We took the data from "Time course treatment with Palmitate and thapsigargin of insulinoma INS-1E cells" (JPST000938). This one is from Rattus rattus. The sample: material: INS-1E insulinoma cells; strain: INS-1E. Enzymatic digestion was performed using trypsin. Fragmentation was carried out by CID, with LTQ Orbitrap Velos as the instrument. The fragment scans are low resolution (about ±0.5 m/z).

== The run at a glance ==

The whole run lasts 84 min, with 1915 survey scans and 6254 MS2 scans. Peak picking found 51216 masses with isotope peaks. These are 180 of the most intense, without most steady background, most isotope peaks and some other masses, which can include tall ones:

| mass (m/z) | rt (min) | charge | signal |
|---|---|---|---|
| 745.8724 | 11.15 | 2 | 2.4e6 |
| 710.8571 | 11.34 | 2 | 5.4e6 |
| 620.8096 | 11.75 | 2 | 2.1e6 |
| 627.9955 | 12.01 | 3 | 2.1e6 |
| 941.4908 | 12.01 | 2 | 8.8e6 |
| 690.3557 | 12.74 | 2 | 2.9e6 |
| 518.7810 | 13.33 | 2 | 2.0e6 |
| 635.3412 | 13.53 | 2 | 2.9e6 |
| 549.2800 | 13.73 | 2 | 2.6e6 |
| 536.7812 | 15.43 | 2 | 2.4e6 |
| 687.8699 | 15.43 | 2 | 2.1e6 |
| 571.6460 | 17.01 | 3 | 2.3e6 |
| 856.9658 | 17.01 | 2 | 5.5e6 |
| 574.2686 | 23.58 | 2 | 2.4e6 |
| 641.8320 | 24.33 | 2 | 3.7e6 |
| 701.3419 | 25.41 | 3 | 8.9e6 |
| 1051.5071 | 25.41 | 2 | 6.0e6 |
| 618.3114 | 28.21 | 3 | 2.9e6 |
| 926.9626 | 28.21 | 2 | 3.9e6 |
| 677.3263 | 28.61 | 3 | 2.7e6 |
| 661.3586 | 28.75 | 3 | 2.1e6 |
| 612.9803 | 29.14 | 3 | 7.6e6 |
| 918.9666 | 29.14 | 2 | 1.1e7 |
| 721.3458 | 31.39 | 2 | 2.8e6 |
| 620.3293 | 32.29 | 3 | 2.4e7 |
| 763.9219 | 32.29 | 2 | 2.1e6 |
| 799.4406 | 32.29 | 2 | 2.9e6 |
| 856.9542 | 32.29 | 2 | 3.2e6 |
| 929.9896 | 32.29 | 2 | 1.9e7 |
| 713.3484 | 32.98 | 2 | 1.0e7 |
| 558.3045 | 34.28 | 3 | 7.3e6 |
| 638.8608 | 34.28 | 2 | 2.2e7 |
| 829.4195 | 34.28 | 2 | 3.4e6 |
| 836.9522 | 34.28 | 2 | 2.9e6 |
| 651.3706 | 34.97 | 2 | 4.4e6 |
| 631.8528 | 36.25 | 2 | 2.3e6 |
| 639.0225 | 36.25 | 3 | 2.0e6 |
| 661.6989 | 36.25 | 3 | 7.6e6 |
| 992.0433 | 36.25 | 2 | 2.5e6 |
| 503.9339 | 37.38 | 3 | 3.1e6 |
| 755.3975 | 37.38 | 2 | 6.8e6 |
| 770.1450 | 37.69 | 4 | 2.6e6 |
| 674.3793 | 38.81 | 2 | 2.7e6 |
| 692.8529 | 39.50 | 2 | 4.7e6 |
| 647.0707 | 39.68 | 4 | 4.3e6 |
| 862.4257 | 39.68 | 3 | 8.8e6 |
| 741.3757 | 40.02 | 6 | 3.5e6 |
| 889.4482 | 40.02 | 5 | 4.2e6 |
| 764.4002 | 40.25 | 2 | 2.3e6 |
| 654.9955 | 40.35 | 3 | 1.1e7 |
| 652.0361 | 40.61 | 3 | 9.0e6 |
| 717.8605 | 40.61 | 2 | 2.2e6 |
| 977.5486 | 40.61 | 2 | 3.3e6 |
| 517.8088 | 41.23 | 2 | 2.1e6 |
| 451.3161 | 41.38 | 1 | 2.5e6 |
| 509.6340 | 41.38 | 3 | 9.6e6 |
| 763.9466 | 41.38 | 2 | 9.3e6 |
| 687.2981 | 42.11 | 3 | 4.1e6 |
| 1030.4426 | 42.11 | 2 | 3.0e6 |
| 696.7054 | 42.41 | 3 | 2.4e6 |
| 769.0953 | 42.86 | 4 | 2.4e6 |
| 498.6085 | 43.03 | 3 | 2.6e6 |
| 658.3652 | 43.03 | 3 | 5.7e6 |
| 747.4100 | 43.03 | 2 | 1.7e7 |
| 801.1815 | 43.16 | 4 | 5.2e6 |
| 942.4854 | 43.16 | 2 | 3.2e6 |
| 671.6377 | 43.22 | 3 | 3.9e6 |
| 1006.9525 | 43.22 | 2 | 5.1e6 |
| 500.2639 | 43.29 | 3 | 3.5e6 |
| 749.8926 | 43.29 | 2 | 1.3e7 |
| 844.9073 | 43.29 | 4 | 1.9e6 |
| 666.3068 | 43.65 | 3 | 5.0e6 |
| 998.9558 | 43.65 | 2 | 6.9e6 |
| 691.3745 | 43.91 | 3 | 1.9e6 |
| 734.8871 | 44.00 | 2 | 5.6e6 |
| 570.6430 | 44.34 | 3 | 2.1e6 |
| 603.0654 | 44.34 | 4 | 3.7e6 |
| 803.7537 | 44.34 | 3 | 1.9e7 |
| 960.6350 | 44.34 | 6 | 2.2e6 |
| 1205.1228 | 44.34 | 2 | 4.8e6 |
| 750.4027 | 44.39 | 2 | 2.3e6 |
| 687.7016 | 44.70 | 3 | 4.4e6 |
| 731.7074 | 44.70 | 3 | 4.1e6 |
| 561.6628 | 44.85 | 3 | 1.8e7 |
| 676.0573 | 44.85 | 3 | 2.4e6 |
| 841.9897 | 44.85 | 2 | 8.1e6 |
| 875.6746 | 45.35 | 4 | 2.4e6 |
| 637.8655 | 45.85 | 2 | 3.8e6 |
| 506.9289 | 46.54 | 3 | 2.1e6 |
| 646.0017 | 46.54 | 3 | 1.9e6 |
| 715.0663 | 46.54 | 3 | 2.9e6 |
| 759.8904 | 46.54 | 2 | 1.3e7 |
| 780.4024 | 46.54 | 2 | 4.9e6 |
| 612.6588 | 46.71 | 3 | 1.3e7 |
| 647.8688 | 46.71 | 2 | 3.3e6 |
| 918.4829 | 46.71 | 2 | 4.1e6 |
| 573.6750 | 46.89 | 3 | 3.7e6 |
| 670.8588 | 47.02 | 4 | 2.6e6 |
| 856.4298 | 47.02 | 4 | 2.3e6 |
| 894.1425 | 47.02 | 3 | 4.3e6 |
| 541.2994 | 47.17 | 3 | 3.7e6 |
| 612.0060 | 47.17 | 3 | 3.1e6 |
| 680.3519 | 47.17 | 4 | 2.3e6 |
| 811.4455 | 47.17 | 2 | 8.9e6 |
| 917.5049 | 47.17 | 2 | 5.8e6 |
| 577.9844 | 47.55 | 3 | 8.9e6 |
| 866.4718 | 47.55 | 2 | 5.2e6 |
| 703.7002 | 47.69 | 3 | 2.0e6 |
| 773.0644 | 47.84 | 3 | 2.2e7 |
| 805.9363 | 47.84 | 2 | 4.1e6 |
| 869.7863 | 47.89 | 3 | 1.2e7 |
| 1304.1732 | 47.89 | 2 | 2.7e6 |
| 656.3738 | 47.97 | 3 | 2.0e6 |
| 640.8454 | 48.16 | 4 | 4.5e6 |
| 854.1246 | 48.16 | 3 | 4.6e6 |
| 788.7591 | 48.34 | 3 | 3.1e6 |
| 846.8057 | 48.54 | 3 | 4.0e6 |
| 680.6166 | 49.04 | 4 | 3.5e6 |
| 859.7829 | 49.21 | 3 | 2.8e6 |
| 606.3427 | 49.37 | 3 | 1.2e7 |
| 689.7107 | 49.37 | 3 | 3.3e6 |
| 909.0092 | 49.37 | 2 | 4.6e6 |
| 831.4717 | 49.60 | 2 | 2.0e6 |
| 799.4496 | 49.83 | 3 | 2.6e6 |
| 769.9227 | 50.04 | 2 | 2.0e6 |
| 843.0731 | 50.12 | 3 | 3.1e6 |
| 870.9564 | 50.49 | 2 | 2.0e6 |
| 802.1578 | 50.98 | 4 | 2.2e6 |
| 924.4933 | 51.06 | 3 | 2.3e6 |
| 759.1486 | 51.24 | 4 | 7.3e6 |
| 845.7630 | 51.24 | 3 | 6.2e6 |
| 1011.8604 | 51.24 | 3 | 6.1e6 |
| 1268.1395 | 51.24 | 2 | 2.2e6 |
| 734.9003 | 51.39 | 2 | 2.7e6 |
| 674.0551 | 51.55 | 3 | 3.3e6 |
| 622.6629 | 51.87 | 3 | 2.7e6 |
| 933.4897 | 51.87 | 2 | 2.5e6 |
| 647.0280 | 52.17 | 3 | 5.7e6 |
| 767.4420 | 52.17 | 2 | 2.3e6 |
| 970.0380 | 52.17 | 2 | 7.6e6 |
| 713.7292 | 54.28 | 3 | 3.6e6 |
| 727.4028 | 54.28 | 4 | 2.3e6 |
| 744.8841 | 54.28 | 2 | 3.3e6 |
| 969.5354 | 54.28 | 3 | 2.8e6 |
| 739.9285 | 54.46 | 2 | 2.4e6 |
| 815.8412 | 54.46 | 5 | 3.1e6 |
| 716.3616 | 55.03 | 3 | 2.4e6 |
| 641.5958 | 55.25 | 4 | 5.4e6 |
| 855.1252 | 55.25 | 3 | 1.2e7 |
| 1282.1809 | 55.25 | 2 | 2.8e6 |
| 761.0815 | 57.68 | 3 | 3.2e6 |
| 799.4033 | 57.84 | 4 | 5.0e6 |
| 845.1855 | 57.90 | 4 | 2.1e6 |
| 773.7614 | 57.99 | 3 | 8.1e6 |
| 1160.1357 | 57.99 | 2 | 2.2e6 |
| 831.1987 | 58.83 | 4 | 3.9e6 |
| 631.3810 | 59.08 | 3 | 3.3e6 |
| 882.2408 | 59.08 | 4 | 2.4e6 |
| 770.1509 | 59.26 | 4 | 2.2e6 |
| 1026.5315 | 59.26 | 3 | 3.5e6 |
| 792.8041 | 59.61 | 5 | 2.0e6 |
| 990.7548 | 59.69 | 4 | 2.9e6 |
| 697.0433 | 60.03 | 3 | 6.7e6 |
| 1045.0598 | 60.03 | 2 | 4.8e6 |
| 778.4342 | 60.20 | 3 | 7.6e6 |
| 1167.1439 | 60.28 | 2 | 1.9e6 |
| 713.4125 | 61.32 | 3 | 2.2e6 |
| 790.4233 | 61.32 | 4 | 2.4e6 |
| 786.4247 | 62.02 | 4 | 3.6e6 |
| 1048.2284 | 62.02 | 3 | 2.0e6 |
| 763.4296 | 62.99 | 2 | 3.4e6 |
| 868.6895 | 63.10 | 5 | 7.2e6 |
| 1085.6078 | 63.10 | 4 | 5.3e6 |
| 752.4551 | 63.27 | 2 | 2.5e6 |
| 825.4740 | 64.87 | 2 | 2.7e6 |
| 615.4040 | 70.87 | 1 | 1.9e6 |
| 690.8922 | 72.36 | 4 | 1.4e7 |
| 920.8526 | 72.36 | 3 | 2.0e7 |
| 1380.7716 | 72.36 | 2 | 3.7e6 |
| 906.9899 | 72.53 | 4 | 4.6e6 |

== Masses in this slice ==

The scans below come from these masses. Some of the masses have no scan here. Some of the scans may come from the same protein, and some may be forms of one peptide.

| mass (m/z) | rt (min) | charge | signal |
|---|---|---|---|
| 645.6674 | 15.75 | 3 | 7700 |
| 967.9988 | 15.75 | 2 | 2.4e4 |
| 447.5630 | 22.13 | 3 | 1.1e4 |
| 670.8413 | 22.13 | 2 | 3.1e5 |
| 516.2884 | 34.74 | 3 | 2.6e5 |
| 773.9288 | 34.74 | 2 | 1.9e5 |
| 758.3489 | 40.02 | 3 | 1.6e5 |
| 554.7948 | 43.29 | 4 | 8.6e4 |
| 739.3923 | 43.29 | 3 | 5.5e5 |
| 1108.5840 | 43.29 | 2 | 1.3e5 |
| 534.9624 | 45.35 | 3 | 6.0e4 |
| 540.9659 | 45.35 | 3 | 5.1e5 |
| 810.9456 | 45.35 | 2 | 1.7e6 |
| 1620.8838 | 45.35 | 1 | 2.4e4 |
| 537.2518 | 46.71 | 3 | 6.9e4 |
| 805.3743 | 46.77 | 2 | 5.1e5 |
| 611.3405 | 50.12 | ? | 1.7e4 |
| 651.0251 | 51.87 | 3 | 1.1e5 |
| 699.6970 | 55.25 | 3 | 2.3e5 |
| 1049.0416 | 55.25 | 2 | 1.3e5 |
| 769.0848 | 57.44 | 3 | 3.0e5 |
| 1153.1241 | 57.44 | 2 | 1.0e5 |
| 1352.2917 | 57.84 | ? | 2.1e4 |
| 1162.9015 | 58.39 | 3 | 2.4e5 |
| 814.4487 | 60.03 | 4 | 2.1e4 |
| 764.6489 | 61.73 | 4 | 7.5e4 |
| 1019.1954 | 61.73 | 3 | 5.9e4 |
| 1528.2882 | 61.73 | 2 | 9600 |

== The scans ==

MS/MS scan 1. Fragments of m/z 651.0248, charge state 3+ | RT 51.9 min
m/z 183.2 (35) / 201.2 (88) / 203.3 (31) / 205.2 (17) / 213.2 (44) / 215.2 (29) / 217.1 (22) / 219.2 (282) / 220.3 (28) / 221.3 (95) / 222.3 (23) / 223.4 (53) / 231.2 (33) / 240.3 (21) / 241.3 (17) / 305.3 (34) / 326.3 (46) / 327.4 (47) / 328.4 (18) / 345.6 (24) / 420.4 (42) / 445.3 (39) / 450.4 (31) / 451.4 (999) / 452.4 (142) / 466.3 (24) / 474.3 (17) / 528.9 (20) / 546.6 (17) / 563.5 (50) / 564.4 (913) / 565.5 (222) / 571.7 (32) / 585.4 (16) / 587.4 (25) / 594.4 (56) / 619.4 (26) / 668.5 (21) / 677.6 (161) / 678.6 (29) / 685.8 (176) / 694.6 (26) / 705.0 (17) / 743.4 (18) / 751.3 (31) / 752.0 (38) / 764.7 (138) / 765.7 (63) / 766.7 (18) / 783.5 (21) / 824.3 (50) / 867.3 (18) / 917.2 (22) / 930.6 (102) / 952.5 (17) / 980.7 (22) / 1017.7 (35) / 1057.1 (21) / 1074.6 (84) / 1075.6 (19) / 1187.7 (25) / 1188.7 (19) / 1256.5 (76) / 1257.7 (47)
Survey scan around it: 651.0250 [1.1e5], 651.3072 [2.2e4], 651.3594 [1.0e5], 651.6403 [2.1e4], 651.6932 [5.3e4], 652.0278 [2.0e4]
Assigned peaks:
y1+	451.4
y2+	564.4
y3+	677.6
y4+	764.7
b1+	420.4
b3+	668.5
b4+	783.5
b5+	930.6
b6+	1017.7
b7+	1074.6
b8+	1187.7
b8++	594.4
b10++	694.6
b10-H2O++	685.8
y1+ isotope	452.4
y2+ isotope	565.5
y3+ isotope	678.6
y4+ isotope	765.7
b7+ isotope	1075.6
b8+ isotope	1188.7
Suggested sequence: (+304.21)-DTM(+15.99)DFSGLSLIK(+304.21)
Estimated confidence: 99%
Source protein: Huntingtin interacting protein 1 related (Hip1r, F1LML7, Rattus norvegicus)

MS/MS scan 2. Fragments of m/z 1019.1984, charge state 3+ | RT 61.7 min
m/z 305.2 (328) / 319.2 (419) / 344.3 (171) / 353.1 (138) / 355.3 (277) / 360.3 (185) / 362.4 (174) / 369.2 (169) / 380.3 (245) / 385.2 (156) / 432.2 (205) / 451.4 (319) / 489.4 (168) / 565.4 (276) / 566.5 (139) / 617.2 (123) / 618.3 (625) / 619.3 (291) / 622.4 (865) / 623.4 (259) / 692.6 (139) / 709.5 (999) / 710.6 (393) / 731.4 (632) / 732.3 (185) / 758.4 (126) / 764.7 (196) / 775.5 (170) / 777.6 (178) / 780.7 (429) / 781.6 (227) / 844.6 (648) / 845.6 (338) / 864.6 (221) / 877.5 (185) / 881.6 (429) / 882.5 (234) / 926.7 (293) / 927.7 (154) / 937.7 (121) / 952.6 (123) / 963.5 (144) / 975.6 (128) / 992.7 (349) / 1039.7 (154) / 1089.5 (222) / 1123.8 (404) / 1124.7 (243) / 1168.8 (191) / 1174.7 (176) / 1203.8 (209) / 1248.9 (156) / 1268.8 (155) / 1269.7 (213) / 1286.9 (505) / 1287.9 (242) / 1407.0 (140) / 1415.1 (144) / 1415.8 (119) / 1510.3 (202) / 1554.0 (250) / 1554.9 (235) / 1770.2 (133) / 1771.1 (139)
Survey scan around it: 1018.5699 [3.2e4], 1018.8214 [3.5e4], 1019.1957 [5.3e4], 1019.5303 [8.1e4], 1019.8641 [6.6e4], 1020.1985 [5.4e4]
Assigned peaks:
y1+	451.4
y2+	565.4
y3+	622.4
y4+	709.5
y4++	355.3
y5+	780.7
y6+	881.6
y8+	1123.8
y9+	1286.9
y10+	1415.8
b2+	319.2
b3+	432.2
b4+	489.4
b5+	618.3
b6+	731.4
b7+	844.6
b10+	1554.0
b10++	777.6
y6-NH3+	864.6
y9-H2O+	1268.8
y9-NH3+	1269.7
y2+ isotope	566.5
b5+ isotope	619.3
y3+ isotope	623.4
y4+ isotope	710.6
b6+ isotope	732.3
y5+ isotope	781.6
b7+ isotope	845.6
y6+ isotope	882.5
y8+ isotope	1124.7
y9+ isotope	1287.9
b10+ isotope	1554.9
Suggested sequence: (+42.01)-M(+15.99)ELGELLYNK(+304.21)SEYIETASGNK(+304.21)
Estimated confidence: 99%
Source protein: Dynactin subunit 5 (Dctn5, A0A8I6A5Z1, Rattus norvegicus)

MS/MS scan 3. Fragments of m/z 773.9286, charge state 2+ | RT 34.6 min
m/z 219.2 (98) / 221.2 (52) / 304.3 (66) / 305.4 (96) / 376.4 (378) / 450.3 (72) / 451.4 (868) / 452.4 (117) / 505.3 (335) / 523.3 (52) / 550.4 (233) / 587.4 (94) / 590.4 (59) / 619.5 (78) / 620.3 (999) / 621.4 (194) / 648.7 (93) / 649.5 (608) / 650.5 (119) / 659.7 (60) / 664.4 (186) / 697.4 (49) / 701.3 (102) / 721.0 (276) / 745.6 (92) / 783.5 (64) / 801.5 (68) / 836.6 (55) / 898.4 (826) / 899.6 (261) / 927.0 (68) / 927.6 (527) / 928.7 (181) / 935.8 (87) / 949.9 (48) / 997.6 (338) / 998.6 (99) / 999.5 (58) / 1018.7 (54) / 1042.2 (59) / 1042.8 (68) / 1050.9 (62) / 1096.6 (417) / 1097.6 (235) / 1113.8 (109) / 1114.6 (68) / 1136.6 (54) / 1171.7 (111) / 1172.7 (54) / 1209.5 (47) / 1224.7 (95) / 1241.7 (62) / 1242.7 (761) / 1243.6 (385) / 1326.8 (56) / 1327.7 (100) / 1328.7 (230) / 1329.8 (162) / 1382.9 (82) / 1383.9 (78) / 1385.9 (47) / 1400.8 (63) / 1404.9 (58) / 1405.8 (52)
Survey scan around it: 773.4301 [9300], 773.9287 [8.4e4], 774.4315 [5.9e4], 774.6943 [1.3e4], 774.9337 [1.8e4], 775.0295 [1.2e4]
Assigned peaks:
y1+	451.4
y2+	550.4
y3+	649.5
y5+	927.6
y7+	1171.7
b1+	376.4
b2+	505.3
b3+	620.3
b4+	783.5
b5+	898.4
b6+	997.6
b7+	1096.6
y1+ isotope	452.4
b3+ isotope	621.4
y3+ isotope	650.5
b5+ isotope	899.6
y5+ isotope	928.7
b6+ isotope	998.6
b7+ isotope	1097.6
y7+ isotope	1172.7
Suggested sequence: (+304.21)-AEDYDVVK(+304.21)
Estimated confidence: 99%
Source protein: Rho-associated protein kinase 2 (Rock2, Q62868, Rattus norvegicus)

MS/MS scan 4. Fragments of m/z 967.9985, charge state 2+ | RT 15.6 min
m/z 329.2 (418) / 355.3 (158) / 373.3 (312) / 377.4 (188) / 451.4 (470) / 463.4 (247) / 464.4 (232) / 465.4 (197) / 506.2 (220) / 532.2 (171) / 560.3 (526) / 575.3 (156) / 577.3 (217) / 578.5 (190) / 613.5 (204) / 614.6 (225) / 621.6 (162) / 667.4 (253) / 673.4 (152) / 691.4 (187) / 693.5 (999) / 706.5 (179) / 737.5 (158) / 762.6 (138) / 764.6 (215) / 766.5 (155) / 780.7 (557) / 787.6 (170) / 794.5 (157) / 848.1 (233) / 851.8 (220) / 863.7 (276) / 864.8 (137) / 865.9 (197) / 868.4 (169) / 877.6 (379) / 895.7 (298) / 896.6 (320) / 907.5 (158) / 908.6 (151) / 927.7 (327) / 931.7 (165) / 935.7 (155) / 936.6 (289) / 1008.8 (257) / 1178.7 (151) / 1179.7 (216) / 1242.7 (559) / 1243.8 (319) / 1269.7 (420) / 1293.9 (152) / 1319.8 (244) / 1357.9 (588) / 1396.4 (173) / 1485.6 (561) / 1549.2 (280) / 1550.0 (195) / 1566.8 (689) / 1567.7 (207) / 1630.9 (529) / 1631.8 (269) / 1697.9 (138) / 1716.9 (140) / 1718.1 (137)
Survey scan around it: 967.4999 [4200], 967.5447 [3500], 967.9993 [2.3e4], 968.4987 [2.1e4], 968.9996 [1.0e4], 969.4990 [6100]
Assigned peaks:
y1+	451.4
y4+	794.5
y5+	907.5
y6+	1008.8
y8+	1242.7
y9+	1357.9
y11++	787.6
b2+	463.4
b4+	693.5
b5+	780.7
b6+	927.7
b9+	1269.7
b3-H2O+	560.3
b5-H2O+	762.6
y8+ isotope	1243.8
Suggested sequence: (+304.21)-GTDDSM(+15.99)TLQSQK(+304.21)
Estimated confidence: 99%
Source protein: Histone deacetylase complex subunit SAP18 (Sap18, G3V7F6, Rattus norvegicus)

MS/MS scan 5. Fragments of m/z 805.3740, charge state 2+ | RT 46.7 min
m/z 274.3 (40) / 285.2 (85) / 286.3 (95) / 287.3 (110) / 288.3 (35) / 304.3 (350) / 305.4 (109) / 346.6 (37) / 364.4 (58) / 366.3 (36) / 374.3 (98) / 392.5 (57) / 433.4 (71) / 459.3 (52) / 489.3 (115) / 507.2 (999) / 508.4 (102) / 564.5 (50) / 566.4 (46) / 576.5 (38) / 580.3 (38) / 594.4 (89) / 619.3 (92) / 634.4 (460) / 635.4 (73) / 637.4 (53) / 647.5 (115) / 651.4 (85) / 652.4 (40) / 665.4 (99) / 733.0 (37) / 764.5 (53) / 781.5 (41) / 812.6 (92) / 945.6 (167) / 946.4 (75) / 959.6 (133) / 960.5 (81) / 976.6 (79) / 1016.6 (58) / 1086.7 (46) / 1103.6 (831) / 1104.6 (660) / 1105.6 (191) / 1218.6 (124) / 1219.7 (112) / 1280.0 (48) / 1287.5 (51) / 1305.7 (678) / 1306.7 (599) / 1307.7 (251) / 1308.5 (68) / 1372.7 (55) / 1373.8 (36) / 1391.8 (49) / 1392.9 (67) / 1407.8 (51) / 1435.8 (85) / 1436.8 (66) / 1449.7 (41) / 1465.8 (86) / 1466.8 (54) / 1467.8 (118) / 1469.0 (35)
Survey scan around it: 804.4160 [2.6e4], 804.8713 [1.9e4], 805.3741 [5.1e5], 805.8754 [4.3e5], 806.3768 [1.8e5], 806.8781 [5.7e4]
Assigned peaks:
y2+	304.3
y3+	433.4
y4+	651.4
y6+	945.6
y7+	1016.6
y8+	1103.6
y9+	1218.6
b1+	392.5
b2+	507.2
b3+	594.4
b4+	665.4
b5+	812.6
b6+	959.6
b9+	1435.8
y2-H2O+	286.3
y2-NH3+	287.3
y4-NH3+	634.4
y5-NH3+	781.5
b2-H2O+	489.3
b3-H2O+	576.5
b4-H2O+	647.5
a1+	364.4
a3+	566.4
a4+	637.4
a9+	1407.8
b2+ isotope	508.4
y4-NH3+ isotope	635.4
y4+ isotope	652.4
y6+ isotope	946.4
b6+ isotope	960.5
y8+ isotope	1104.6
y9+ isotope	1219.7
b9+ isotope	1436.8
Suggested sequence: (+304.21)-SDSAFFW(+31.99)EER
Estimated confidence: 90%
Source protein: Rho-associated protein kinase 2 (Rock2, Q62868, Rattus norvegicus) (or a close relative)

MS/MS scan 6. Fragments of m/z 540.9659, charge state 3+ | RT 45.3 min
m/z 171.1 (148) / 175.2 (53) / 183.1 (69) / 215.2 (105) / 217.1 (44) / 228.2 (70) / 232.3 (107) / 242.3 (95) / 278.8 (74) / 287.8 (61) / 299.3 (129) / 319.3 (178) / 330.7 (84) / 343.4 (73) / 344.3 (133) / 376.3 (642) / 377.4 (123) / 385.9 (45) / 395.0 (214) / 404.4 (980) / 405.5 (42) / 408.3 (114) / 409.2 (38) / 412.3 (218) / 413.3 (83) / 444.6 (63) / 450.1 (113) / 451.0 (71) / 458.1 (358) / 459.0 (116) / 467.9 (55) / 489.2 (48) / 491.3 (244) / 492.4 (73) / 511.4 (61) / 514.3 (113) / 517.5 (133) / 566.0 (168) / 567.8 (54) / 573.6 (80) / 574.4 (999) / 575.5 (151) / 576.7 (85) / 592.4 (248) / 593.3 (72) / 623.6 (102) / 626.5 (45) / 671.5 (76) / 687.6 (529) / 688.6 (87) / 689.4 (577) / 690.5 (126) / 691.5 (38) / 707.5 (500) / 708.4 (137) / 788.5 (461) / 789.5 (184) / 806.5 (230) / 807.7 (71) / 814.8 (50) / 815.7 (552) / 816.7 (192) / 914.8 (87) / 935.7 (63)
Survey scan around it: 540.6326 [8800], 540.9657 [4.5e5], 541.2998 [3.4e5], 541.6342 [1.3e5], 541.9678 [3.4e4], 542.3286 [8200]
Assigned peaks:
y1+	175.2
y2+	232.3
y3+	319.3
y4+	376.3
y5+	491.3
y6+	592.4
y7+	707.5
y8+	806.5
y9++	467.9
b1+	404.4
b2+	517.5
b3+	574.4
b4+	687.6
b5+	815.7
b6+	914.8
b6++	458.1
b8++	566.0
b9++	623.6
y8-H2O++	395.0
y4+ isotope	377.4
b1+ isotope	405.5
y5+ isotope	492.4
b3+ isotope	575.5
y6+ isotope	593.3
b4+ isotope	688.6
y7+ isotope	708.4
y8+ isotope	807.7
b5+ isotope	816.7
Suggested sequence: (+304.21)-VLGIQVDTDGSGR
Estimated confidence: 99%
Source protein: DNA replication licensing factor MCM5 (Mcm5, A0ABK0M285, Rattus norvegicus)

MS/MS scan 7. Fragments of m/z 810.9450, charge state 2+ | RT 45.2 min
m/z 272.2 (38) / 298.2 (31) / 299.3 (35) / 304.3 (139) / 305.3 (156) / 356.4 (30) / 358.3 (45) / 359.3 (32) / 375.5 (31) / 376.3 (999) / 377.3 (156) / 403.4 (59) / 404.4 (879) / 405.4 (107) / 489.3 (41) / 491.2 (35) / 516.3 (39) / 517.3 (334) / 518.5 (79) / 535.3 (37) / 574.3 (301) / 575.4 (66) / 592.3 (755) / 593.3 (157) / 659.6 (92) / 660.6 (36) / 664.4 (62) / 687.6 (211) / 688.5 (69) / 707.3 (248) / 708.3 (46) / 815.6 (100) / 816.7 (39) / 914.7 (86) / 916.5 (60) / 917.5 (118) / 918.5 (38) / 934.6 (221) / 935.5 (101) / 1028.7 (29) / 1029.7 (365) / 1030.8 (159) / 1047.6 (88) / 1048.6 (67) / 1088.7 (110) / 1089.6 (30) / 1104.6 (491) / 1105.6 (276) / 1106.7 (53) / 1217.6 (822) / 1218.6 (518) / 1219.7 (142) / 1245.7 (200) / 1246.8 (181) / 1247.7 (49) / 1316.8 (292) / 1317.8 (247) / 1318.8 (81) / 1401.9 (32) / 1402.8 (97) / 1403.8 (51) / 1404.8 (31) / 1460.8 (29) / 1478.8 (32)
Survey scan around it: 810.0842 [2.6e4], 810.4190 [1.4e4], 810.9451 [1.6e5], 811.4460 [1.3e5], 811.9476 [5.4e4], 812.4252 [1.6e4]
Same neutral mass as scan 6, in a different charge state and at about the same time. Shared peaks include that scan's b3+, b4+, b5+, b6+, y4+, y5+, y6+ and y7+.
Assigned peaks:
y4+	376.3
y5+	491.2
y6+	592.3
y7+	707.3
y9+	934.6
y10+	1047.6
y11+	1104.6
y12+	1217.6
b1+	404.4
b2+	517.3
b3+	574.3
b4+	687.6
b5+	815.6
b6+	914.7
b7+	1029.7
b9+	1245.7
y4-H2O+	358.3
y9-H2O+	916.5
y9-NH3+	917.5
a2+	489.3
a4+	659.6
y4+ isotope	377.3
b1+ isotope	405.4
b2+ isotope	518.5
b3+ isotope	575.4
y6+ isotope	593.3
b4+ isotope	688.5
y7+ isotope	708.3
b5+ isotope	816.7
y9-NH3+ isotope	918.5
y9+ isotope	935.5
b7+ isotope	1030.8
y10+ isotope	1048.6
y11+ isotope	1105.6
y12+ isotope	1218.6
b9+ isotope	1246.8
Suggested sequence: (+304.21)-VLGIQVDTDGSGR
Estimated confidence: 99%
Source protein: DNA replication licensing factor MCM5 (Mcm5, A0ABK0M285, Rattus norvegicus)

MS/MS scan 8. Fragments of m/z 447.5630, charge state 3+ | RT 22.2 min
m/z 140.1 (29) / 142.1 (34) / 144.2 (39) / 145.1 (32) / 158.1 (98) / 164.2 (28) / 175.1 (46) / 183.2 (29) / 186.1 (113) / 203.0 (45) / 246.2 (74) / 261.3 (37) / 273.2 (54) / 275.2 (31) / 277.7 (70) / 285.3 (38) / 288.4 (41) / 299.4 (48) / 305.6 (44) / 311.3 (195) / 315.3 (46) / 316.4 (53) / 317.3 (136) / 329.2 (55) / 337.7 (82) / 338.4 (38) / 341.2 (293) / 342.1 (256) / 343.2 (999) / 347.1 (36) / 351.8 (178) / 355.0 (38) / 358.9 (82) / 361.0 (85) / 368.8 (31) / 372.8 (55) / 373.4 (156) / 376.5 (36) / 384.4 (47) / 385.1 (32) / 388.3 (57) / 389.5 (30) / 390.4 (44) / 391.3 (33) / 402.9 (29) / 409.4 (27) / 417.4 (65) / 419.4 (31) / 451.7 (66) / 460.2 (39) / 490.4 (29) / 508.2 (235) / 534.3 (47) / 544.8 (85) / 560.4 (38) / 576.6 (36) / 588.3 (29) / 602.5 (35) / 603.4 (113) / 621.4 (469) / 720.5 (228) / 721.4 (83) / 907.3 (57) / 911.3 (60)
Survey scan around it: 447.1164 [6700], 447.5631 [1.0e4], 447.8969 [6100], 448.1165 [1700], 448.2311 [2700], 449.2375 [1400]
Assigned peaks:
y1+	175.1
y4+	508.2
y5++	311.3
b1+	419.4
b2+	534.3
y1-NH3+	158.1
b3-H2O+	603.4
b4-H2O++ or y6-H2O++	351.8
y6++ or b4++	361.0
y5+ or b3+	621.4
y6+ or b4+	720.5
Suggested sequence: (+304.21)-NDSVLDM(+15.99)AR
Estimated confidence: 99%
Source protein: Dual E2 ubiquitin-conjugating enzyme/E3 ubiquitin-protein ligase BIRC6 (Birc6, A0A0G2JZ53, Rattus norvegicus)

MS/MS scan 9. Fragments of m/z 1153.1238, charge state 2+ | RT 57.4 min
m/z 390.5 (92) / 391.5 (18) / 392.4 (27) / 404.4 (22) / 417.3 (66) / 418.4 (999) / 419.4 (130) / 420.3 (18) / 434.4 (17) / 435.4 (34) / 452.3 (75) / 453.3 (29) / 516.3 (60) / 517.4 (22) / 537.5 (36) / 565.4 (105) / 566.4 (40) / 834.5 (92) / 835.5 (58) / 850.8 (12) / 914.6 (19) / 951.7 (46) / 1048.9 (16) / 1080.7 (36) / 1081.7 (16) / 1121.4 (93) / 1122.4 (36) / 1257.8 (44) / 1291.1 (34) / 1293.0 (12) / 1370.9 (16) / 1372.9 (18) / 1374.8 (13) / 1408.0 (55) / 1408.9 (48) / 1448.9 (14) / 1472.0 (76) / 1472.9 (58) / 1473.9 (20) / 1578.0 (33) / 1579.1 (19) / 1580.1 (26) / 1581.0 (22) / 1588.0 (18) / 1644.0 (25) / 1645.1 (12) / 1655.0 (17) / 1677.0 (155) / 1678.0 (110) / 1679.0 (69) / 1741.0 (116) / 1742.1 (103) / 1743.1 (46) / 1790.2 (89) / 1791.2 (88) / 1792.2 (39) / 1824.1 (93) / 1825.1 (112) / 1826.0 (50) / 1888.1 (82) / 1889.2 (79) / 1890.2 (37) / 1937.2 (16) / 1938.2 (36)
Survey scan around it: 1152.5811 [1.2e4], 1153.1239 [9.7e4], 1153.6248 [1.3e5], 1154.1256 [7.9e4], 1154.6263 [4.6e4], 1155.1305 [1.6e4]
Assigned peaks:
y4+	516.3
y8+	914.6
y11+	1257.8
y13+	1472.0
y15+	1644.0
y16+	1741.0
y17+	1888.1
b1+	418.4
b2+	565.4
b5+	834.5
b9+	1291.1
b11+	1448.9
b12+	1578.0
b13+	1677.0
b14+	1790.2
a1+	390.5
a2+	537.5
y4+ isotope	517.4
b2+ isotope	566.4
b5+ isotope	835.5
y13+ isotope	1472.9
b12+ isotope	1579.1
y15+ isotope	1645.1
b13+ isotope	1678.0
y16+ isotope	1742.1
b14+ isotope	1791.2
y17+ isotope	1889.2
Suggested sequence: (+304.21)-IFPGDTILETGEVIPPM(+15.99)R
Estimated confidence: 99%
Source protein: NADH dehydrogenase [ubiquinone] 1 beta subcomplex subunit 6 (Ndufb6, A6IIR1, Rattus norvegicus)

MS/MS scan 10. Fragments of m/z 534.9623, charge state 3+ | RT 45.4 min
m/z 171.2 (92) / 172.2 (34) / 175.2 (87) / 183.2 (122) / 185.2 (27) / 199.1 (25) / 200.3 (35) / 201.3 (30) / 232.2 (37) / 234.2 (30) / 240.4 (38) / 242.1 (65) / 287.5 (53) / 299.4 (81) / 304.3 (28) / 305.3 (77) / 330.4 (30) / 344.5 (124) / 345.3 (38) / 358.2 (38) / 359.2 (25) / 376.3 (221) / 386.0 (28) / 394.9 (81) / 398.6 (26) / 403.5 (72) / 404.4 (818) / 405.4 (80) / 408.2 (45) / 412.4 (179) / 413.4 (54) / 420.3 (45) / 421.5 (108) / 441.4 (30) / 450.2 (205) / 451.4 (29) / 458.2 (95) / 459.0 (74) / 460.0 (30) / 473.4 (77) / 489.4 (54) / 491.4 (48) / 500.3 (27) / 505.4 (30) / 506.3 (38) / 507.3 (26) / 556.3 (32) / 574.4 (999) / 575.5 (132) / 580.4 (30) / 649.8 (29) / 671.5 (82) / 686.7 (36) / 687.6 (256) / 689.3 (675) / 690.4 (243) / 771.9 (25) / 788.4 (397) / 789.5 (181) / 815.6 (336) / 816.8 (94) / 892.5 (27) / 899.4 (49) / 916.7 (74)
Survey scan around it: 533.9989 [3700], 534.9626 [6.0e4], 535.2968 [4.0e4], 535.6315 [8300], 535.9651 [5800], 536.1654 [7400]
Compared with scan 7, this peptide measures about 18.01 Da lighter. The peaks in common include scan 7's b1+, b4+, b5+ and y5+. Moved by the same mass: that scan's y7+ to 689.3.
Assigned peaks:
y1+	175.2
y2+	232.2
y5+	491.4
y7+	689.3
y8+	788.4
y8++	394.9
y9++	459.0
b1+	404.4
b4+	687.6
b5+	815.6
b6++	458.2
y5-H2O+	473.4
y4+ or a1+	376.3
y6+ or b3+	574.4
b1+ isotope	405.4
y7+ isotope	690.4
y8+ isotope	789.5
b5+ isotope	816.8
Suggested sequence: (+304.21)-VLGIQVDT(-18.01)DGSGR
Estimated confidence: 60%
Alternatives: (+304.21)-VLGIQVDTD(-18.01)GSGR [15%]; (+304.21)-VLGIQVD(-18.01)TDGSGR [10%]
Source protein: DNA replication licensing factor MCM5 (Mcm5, A0ABK0M285, Rattus norvegicus)

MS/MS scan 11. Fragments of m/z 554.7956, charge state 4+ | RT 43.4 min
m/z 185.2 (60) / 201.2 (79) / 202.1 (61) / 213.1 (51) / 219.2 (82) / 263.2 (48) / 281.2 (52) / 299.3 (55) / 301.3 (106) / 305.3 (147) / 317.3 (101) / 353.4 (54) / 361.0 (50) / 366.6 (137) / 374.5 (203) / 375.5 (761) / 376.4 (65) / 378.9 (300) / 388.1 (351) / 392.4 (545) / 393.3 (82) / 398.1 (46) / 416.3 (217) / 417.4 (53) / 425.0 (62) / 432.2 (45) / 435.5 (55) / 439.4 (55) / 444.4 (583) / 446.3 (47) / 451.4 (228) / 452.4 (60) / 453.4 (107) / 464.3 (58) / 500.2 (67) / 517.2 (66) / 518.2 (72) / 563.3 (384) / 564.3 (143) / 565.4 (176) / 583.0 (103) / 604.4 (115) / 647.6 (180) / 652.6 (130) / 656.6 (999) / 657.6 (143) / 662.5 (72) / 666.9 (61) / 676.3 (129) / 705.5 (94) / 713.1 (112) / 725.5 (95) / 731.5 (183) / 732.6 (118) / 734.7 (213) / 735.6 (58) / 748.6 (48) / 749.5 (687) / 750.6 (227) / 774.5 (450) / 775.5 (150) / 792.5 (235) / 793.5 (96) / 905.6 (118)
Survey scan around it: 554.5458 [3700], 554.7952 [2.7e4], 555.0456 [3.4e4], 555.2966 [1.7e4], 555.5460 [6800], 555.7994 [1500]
Assigned peaks:
y1+	451.4
y2+	565.4
y3+	652.6
y4+	749.5
y4++	375.5
y5++	425.0
y8++	583.0
y9++	656.6
y10++	713.1
b1+	392.4
b3+	604.4
b4+	705.5
b5+	792.5
b6+	905.6
b6++	453.4
b11++	734.7
y4-H2O+	731.5
y9-H2O++	647.6
b11-H2O++	725.5
b1+ isotope	393.3
y1+ isotope	452.4
y4+ isotope	750.6
b5+ isotope	793.5
Suggested sequence: (+304.21)-SPDTSIFDSNVPSNK(+304.21)
Estimated confidence: 99%
Source protein: Zinc finger CCCH domain-containing protein 14 (Zc3h14, Q7TMD5, Rattus norvegicus)

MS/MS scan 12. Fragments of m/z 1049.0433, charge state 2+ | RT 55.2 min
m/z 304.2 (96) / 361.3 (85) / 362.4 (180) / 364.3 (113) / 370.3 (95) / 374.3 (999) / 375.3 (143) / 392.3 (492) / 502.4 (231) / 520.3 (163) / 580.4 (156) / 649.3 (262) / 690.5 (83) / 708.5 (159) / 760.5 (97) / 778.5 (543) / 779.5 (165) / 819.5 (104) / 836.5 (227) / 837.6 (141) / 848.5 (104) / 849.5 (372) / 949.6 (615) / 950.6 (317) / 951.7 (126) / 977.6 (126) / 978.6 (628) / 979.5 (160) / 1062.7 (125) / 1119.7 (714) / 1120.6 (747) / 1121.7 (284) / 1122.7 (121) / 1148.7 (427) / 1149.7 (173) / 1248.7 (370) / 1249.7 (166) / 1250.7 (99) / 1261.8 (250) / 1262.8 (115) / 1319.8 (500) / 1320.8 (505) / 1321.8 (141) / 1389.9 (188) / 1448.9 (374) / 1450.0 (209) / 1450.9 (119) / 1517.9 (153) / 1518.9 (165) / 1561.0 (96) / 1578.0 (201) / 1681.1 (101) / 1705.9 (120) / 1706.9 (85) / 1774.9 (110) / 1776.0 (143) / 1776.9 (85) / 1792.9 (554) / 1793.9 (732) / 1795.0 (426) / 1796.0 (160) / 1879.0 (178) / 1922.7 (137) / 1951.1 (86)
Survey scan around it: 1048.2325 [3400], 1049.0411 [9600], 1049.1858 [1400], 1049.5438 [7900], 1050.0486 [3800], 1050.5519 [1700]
Assigned peaks:
y2+	304.2
y4+	580.4
y5+	708.5
y6+	836.5
y7+	949.6
y8+	1062.7
y9+	1119.7
y10+	1248.7
y11+	1319.8
y12+	1448.9
y13+	1578.0
y14+	1705.9
b1+	392.3
b2+	520.3
b4+	778.5
b5+	849.5
b6+	978.6
b8+	1148.7
b9+	1261.8
b10+	1389.9
b11+	1517.9
b12+	1681.1
b13+	1793.9
y5-H2O+	690.5
y6-NH3+	819.5
b2-H2O+	502.4
b4-H2O+	760.5
b13-H2O+	1776.0
a1+	364.3
b4+ isotope	779.5
y6+ isotope	837.6
y7+ isotope	950.6
b6+ isotope	979.5
b8+ isotope	1149.7
y10+ isotope	1249.7
b9+ isotope	1262.8
y11+ isotope	1320.8
y12+ isotope	1450.0
b11+ isotope	1518.9
y14+ isotope	1706.9
b13-H2O+ isotope	1776.9
b13+ isotope	1795.0
Suggested sequence: (+304.21)-SQEEAEGILQQYIER
Estimated confidence: 99%
Source protein: LIM and calponin homology domains 1 (Limch1, A0A8I5XVC5, Rattus norvegicus)

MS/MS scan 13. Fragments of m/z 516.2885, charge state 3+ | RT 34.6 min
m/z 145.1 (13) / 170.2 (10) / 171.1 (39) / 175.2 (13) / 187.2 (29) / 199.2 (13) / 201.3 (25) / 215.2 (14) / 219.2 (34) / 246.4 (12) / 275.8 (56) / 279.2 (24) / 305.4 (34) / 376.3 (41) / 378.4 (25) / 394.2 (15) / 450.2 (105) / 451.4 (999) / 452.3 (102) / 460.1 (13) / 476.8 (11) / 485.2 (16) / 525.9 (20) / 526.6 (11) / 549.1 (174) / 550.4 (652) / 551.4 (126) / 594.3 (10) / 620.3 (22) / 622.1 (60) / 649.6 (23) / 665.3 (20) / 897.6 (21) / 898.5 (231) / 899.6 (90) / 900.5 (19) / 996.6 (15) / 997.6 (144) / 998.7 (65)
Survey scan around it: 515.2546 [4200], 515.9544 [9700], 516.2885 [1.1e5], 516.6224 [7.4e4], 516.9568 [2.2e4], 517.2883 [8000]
The same neutral mass as scan 3, in a different charge state and at about the same time. Recurring here: scan 3's b1+, b3+, b5+, b6+, y1+, y2+ and y3+.
Assigned peaks:
y1+	451.4
y2+	550.4
y2++	275.8
y3+	649.6
b1+	376.3
b3+	620.3
b5+	898.5
b5++	450.2
b6+	997.6
b7++	549.1
y1+ isotope	452.3
y2+ isotope	551.4
b5+ isotope	899.6
b6+ isotope	998.7
Suggested sequence: (+304.21)-AEDYDVVK(+304.21)
Estimated confidence: 99%
Source protein: Rho-associated protein kinase 2 (Rock2, Q62868, Rattus norvegicus)

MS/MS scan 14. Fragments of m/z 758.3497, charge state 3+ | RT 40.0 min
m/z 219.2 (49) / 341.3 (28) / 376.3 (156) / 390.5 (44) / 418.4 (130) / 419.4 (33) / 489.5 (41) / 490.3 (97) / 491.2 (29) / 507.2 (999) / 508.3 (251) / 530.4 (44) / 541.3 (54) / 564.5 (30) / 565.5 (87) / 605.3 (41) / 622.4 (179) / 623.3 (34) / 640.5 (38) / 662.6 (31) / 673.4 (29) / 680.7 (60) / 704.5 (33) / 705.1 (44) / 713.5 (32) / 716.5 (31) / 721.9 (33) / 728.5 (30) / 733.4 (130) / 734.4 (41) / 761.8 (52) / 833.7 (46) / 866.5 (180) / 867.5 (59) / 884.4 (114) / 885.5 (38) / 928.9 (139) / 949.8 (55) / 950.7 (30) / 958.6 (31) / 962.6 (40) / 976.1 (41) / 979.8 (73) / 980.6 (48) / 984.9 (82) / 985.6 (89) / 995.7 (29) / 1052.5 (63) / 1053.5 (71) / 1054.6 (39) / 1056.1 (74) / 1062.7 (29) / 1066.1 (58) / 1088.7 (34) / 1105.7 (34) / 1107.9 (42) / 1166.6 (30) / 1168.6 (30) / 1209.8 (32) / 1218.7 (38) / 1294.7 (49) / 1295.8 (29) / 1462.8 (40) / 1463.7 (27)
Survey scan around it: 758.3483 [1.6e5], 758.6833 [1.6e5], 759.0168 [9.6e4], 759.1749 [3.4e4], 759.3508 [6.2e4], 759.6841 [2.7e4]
Assigned peaks:
y4+	507.2
y5+	622.4
y7+	866.5
y8+	995.7
y9+	1052.5
y10+	1166.6
y11+	1294.7
b1+	418.4
b2+	565.5
b5+	979.8
b6+	1107.9
b12++	884.4
y5-NH3+	605.3
y6-H2O+	733.4
b4-NH3+	833.7
b5-NH3+	962.6
a1+	390.5
y2-NH3+ or y6++	376.3
y4-NH3+ or b5++	490.3
b1+ isotope	419.4
y4+ isotope	508.3
y5+ isotope	623.3
y7+ isotope	867.5
b5+ isotope	980.6
y11+ isotope	1295.8
Suggested sequence: (+304.21)-IFREEQNGEDEDGGW(+31.99)R
Estimated confidence: 85%
Alternatives: none of these [15%]
Source protein: GRB10 interacting GYF protein 2 (Gigyf2, A0A096MKC0, Rattus norvegicus)

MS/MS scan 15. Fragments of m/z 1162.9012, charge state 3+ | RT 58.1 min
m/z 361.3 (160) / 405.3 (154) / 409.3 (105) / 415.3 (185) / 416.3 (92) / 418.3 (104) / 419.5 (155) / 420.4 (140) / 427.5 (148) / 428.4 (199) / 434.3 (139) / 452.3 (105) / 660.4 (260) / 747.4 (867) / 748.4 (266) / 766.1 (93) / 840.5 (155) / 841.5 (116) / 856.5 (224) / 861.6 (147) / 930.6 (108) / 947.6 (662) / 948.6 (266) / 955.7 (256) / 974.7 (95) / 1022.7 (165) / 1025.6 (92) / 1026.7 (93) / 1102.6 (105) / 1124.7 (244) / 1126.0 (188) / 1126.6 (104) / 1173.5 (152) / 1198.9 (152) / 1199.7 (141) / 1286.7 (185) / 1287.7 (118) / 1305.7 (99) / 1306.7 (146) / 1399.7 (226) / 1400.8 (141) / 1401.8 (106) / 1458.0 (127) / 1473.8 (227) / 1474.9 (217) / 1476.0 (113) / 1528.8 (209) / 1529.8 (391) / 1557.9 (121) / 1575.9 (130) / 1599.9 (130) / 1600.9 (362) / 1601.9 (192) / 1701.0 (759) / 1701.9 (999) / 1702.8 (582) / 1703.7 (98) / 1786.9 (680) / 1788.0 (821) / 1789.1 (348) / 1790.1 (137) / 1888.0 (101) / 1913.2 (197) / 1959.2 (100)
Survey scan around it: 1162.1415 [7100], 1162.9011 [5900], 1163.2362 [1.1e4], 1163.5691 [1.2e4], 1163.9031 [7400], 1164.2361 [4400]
Assigned peaks:
y3+	361.3
y6+	660.4
y7+	747.4
y9+	947.6
y12+	1305.7
y14+	1473.8
y17+	1786.9
y18+	1888.0
y19+	1959.2
b5+	856.5
b7+	1102.6
b8+	1173.5
b9+	1286.7
b10+	1399.7
b11+	1528.8
b12+	1599.9
b13+	1701.0
y9-NH3+	930.6
y7+ isotope	748.4
y9+ isotope	948.6
b9+ isotope	1287.7
b10+ isotope	1400.8
y14+ isotope	1474.9
b13+ isotope	1701.9
y17+ isotope	1788.0
Suggested sequence: (+304.21)-MGM(+31.99)EAVM(+15.99)ALLEATPDTPAC(+57.02)VVSLSGNQSVR
Estimated confidence: 60%
Alternatives: (+304.21)-M(+31.99)GMEAVM(+15.99)ALLEATPDTPAC(+57.02)VVSLSGNQSVR [25%]; none of these [15%]
Source protein: ATP-dependent 6-phosphofructokinase, liver type (Pfkl, P30835, Rattus norvegicus)

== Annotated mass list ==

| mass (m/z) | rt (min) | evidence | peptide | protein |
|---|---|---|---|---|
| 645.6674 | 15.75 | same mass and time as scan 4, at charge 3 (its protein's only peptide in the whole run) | (+304.21)-GTDDSM(+15.99)TLQSQK(+304.21) | Sap18 (rests on one peptide) |
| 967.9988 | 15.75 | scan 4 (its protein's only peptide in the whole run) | (+304.21)-GTDDSM(+15.99)TLQSQK(+304.21) | Sap18 (rests on one peptide) |
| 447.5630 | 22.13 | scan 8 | (+304.21)-NDSVLDM(+15.99)AR | Birc6 |
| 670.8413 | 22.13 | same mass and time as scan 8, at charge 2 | (+304.21)-NDSVLDM(+15.99)AR | Birc6 |
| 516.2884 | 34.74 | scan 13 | (+304.21)-AEDYDVVK(+304.21) | Rock2 |
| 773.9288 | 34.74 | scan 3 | (+304.21)-AEDYDVVK(+304.21) | Rock2 |
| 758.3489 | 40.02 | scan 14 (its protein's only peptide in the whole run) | (+304.21)-IFREEQNGEDEDGGW(+31.99)R | Gigyf2 (rests on one peptide) |
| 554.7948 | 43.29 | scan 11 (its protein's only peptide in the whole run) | (+304.21)-SPDTSIFDSNVPSNK(+304.21) | Zc3h14 (rests on one peptide) |
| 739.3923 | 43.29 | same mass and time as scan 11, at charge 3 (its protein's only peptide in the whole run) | (+304.21)-SPDTSIFDSNVPSNK(+304.21) | Zc3h14 (rests on one peptide) |
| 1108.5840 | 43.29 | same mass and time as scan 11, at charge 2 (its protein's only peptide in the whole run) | (+304.21)-SPDTSIFDSNVPSNK(+304.21) | Zc3h14 (rests on one peptide) |
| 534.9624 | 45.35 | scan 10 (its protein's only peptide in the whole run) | (+304.21)-VLGIQVDT(-18.01)DGSGR (site uncertain) | Mcm5 (rests on one peptide) |
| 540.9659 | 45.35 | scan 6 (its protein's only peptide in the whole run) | (+304.21)-VLGIQVDTDGSGR | Mcm5 (rests on one peptide) |
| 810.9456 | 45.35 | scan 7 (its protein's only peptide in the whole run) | (+304.21)-VLGIQVDTDGSGR | Mcm5 (rests on one peptide) |
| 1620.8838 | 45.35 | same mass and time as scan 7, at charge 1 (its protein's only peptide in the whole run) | (+304.21)-VLGIQVDTDGSGR | Mcm5 (rests on one peptide) |
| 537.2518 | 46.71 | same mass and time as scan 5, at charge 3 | (+304.21)-SDSAFFW(+31.99)EER | Rock2 (or a close relative) |
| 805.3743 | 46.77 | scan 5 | (+304.21)-SDSAFFW(+31.99)EER | Rock2 (or a close relative) |
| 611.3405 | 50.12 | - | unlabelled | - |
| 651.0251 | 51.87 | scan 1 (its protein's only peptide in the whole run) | (+304.21)-DTM(+15.99)DFSGLSLIK(+304.21) | Hip1r (rests on one peptide) |
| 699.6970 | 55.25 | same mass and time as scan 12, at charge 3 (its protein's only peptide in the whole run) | (+304.21)-SQEEAEGILQQYIER | Limch1 (rests on one peptide) |
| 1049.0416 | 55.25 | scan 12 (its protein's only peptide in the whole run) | (+304.21)-SQEEAEGILQQYIER | Limch1 (rests on one peptide) |
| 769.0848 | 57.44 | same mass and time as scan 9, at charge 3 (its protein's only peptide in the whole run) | (+304.21)-IFPGDTILETGEVIPPM(+15.99)R | Ndufb6 (rests on one peptide) |
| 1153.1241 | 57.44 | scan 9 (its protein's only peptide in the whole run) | (+304.21)-IFPGDTILETGEVIPPM(+15.99)R | Ndufb6 (rests on one peptide) |
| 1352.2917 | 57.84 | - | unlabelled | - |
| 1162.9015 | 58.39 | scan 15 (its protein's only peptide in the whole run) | (+304.21)-MGM(+31.99)EAVM(+15.99)ALLEATPDTPAC(+57.02)VVSLSGNQSVR (site uncertain) | Pfkl (rests on one peptide) |
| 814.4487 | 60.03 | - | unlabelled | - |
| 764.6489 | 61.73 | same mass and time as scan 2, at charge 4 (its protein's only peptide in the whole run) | (+42.01)-M(+15.99)ELGELLYNK(+304.21)SEYIETASGNK(+304.21) | Dctn5 (rests on one peptide) |
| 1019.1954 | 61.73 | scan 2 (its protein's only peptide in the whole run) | (+42.01)-M(+15.99)ELGELLYNK(+304.21)SEYIETASGNK(+304.21) | Dctn5 (rests on one peptide) |
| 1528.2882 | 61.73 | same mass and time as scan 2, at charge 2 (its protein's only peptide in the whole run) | (+42.01)-M(+15.99)ELGELLYNK(+304.21)SEYIETASGNK(+304.21) | Dctn5 (rests on one peptide) |

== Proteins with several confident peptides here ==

- Scans 3, 5 and 13: 2 peptides of Rho-associated protein kinase 2 (Rock2, Q62868, Rattus norvegicus). These scans cover residues 89-96 and 132-141 of its 1388 residues. 1 of the peptides could also come from a close relative.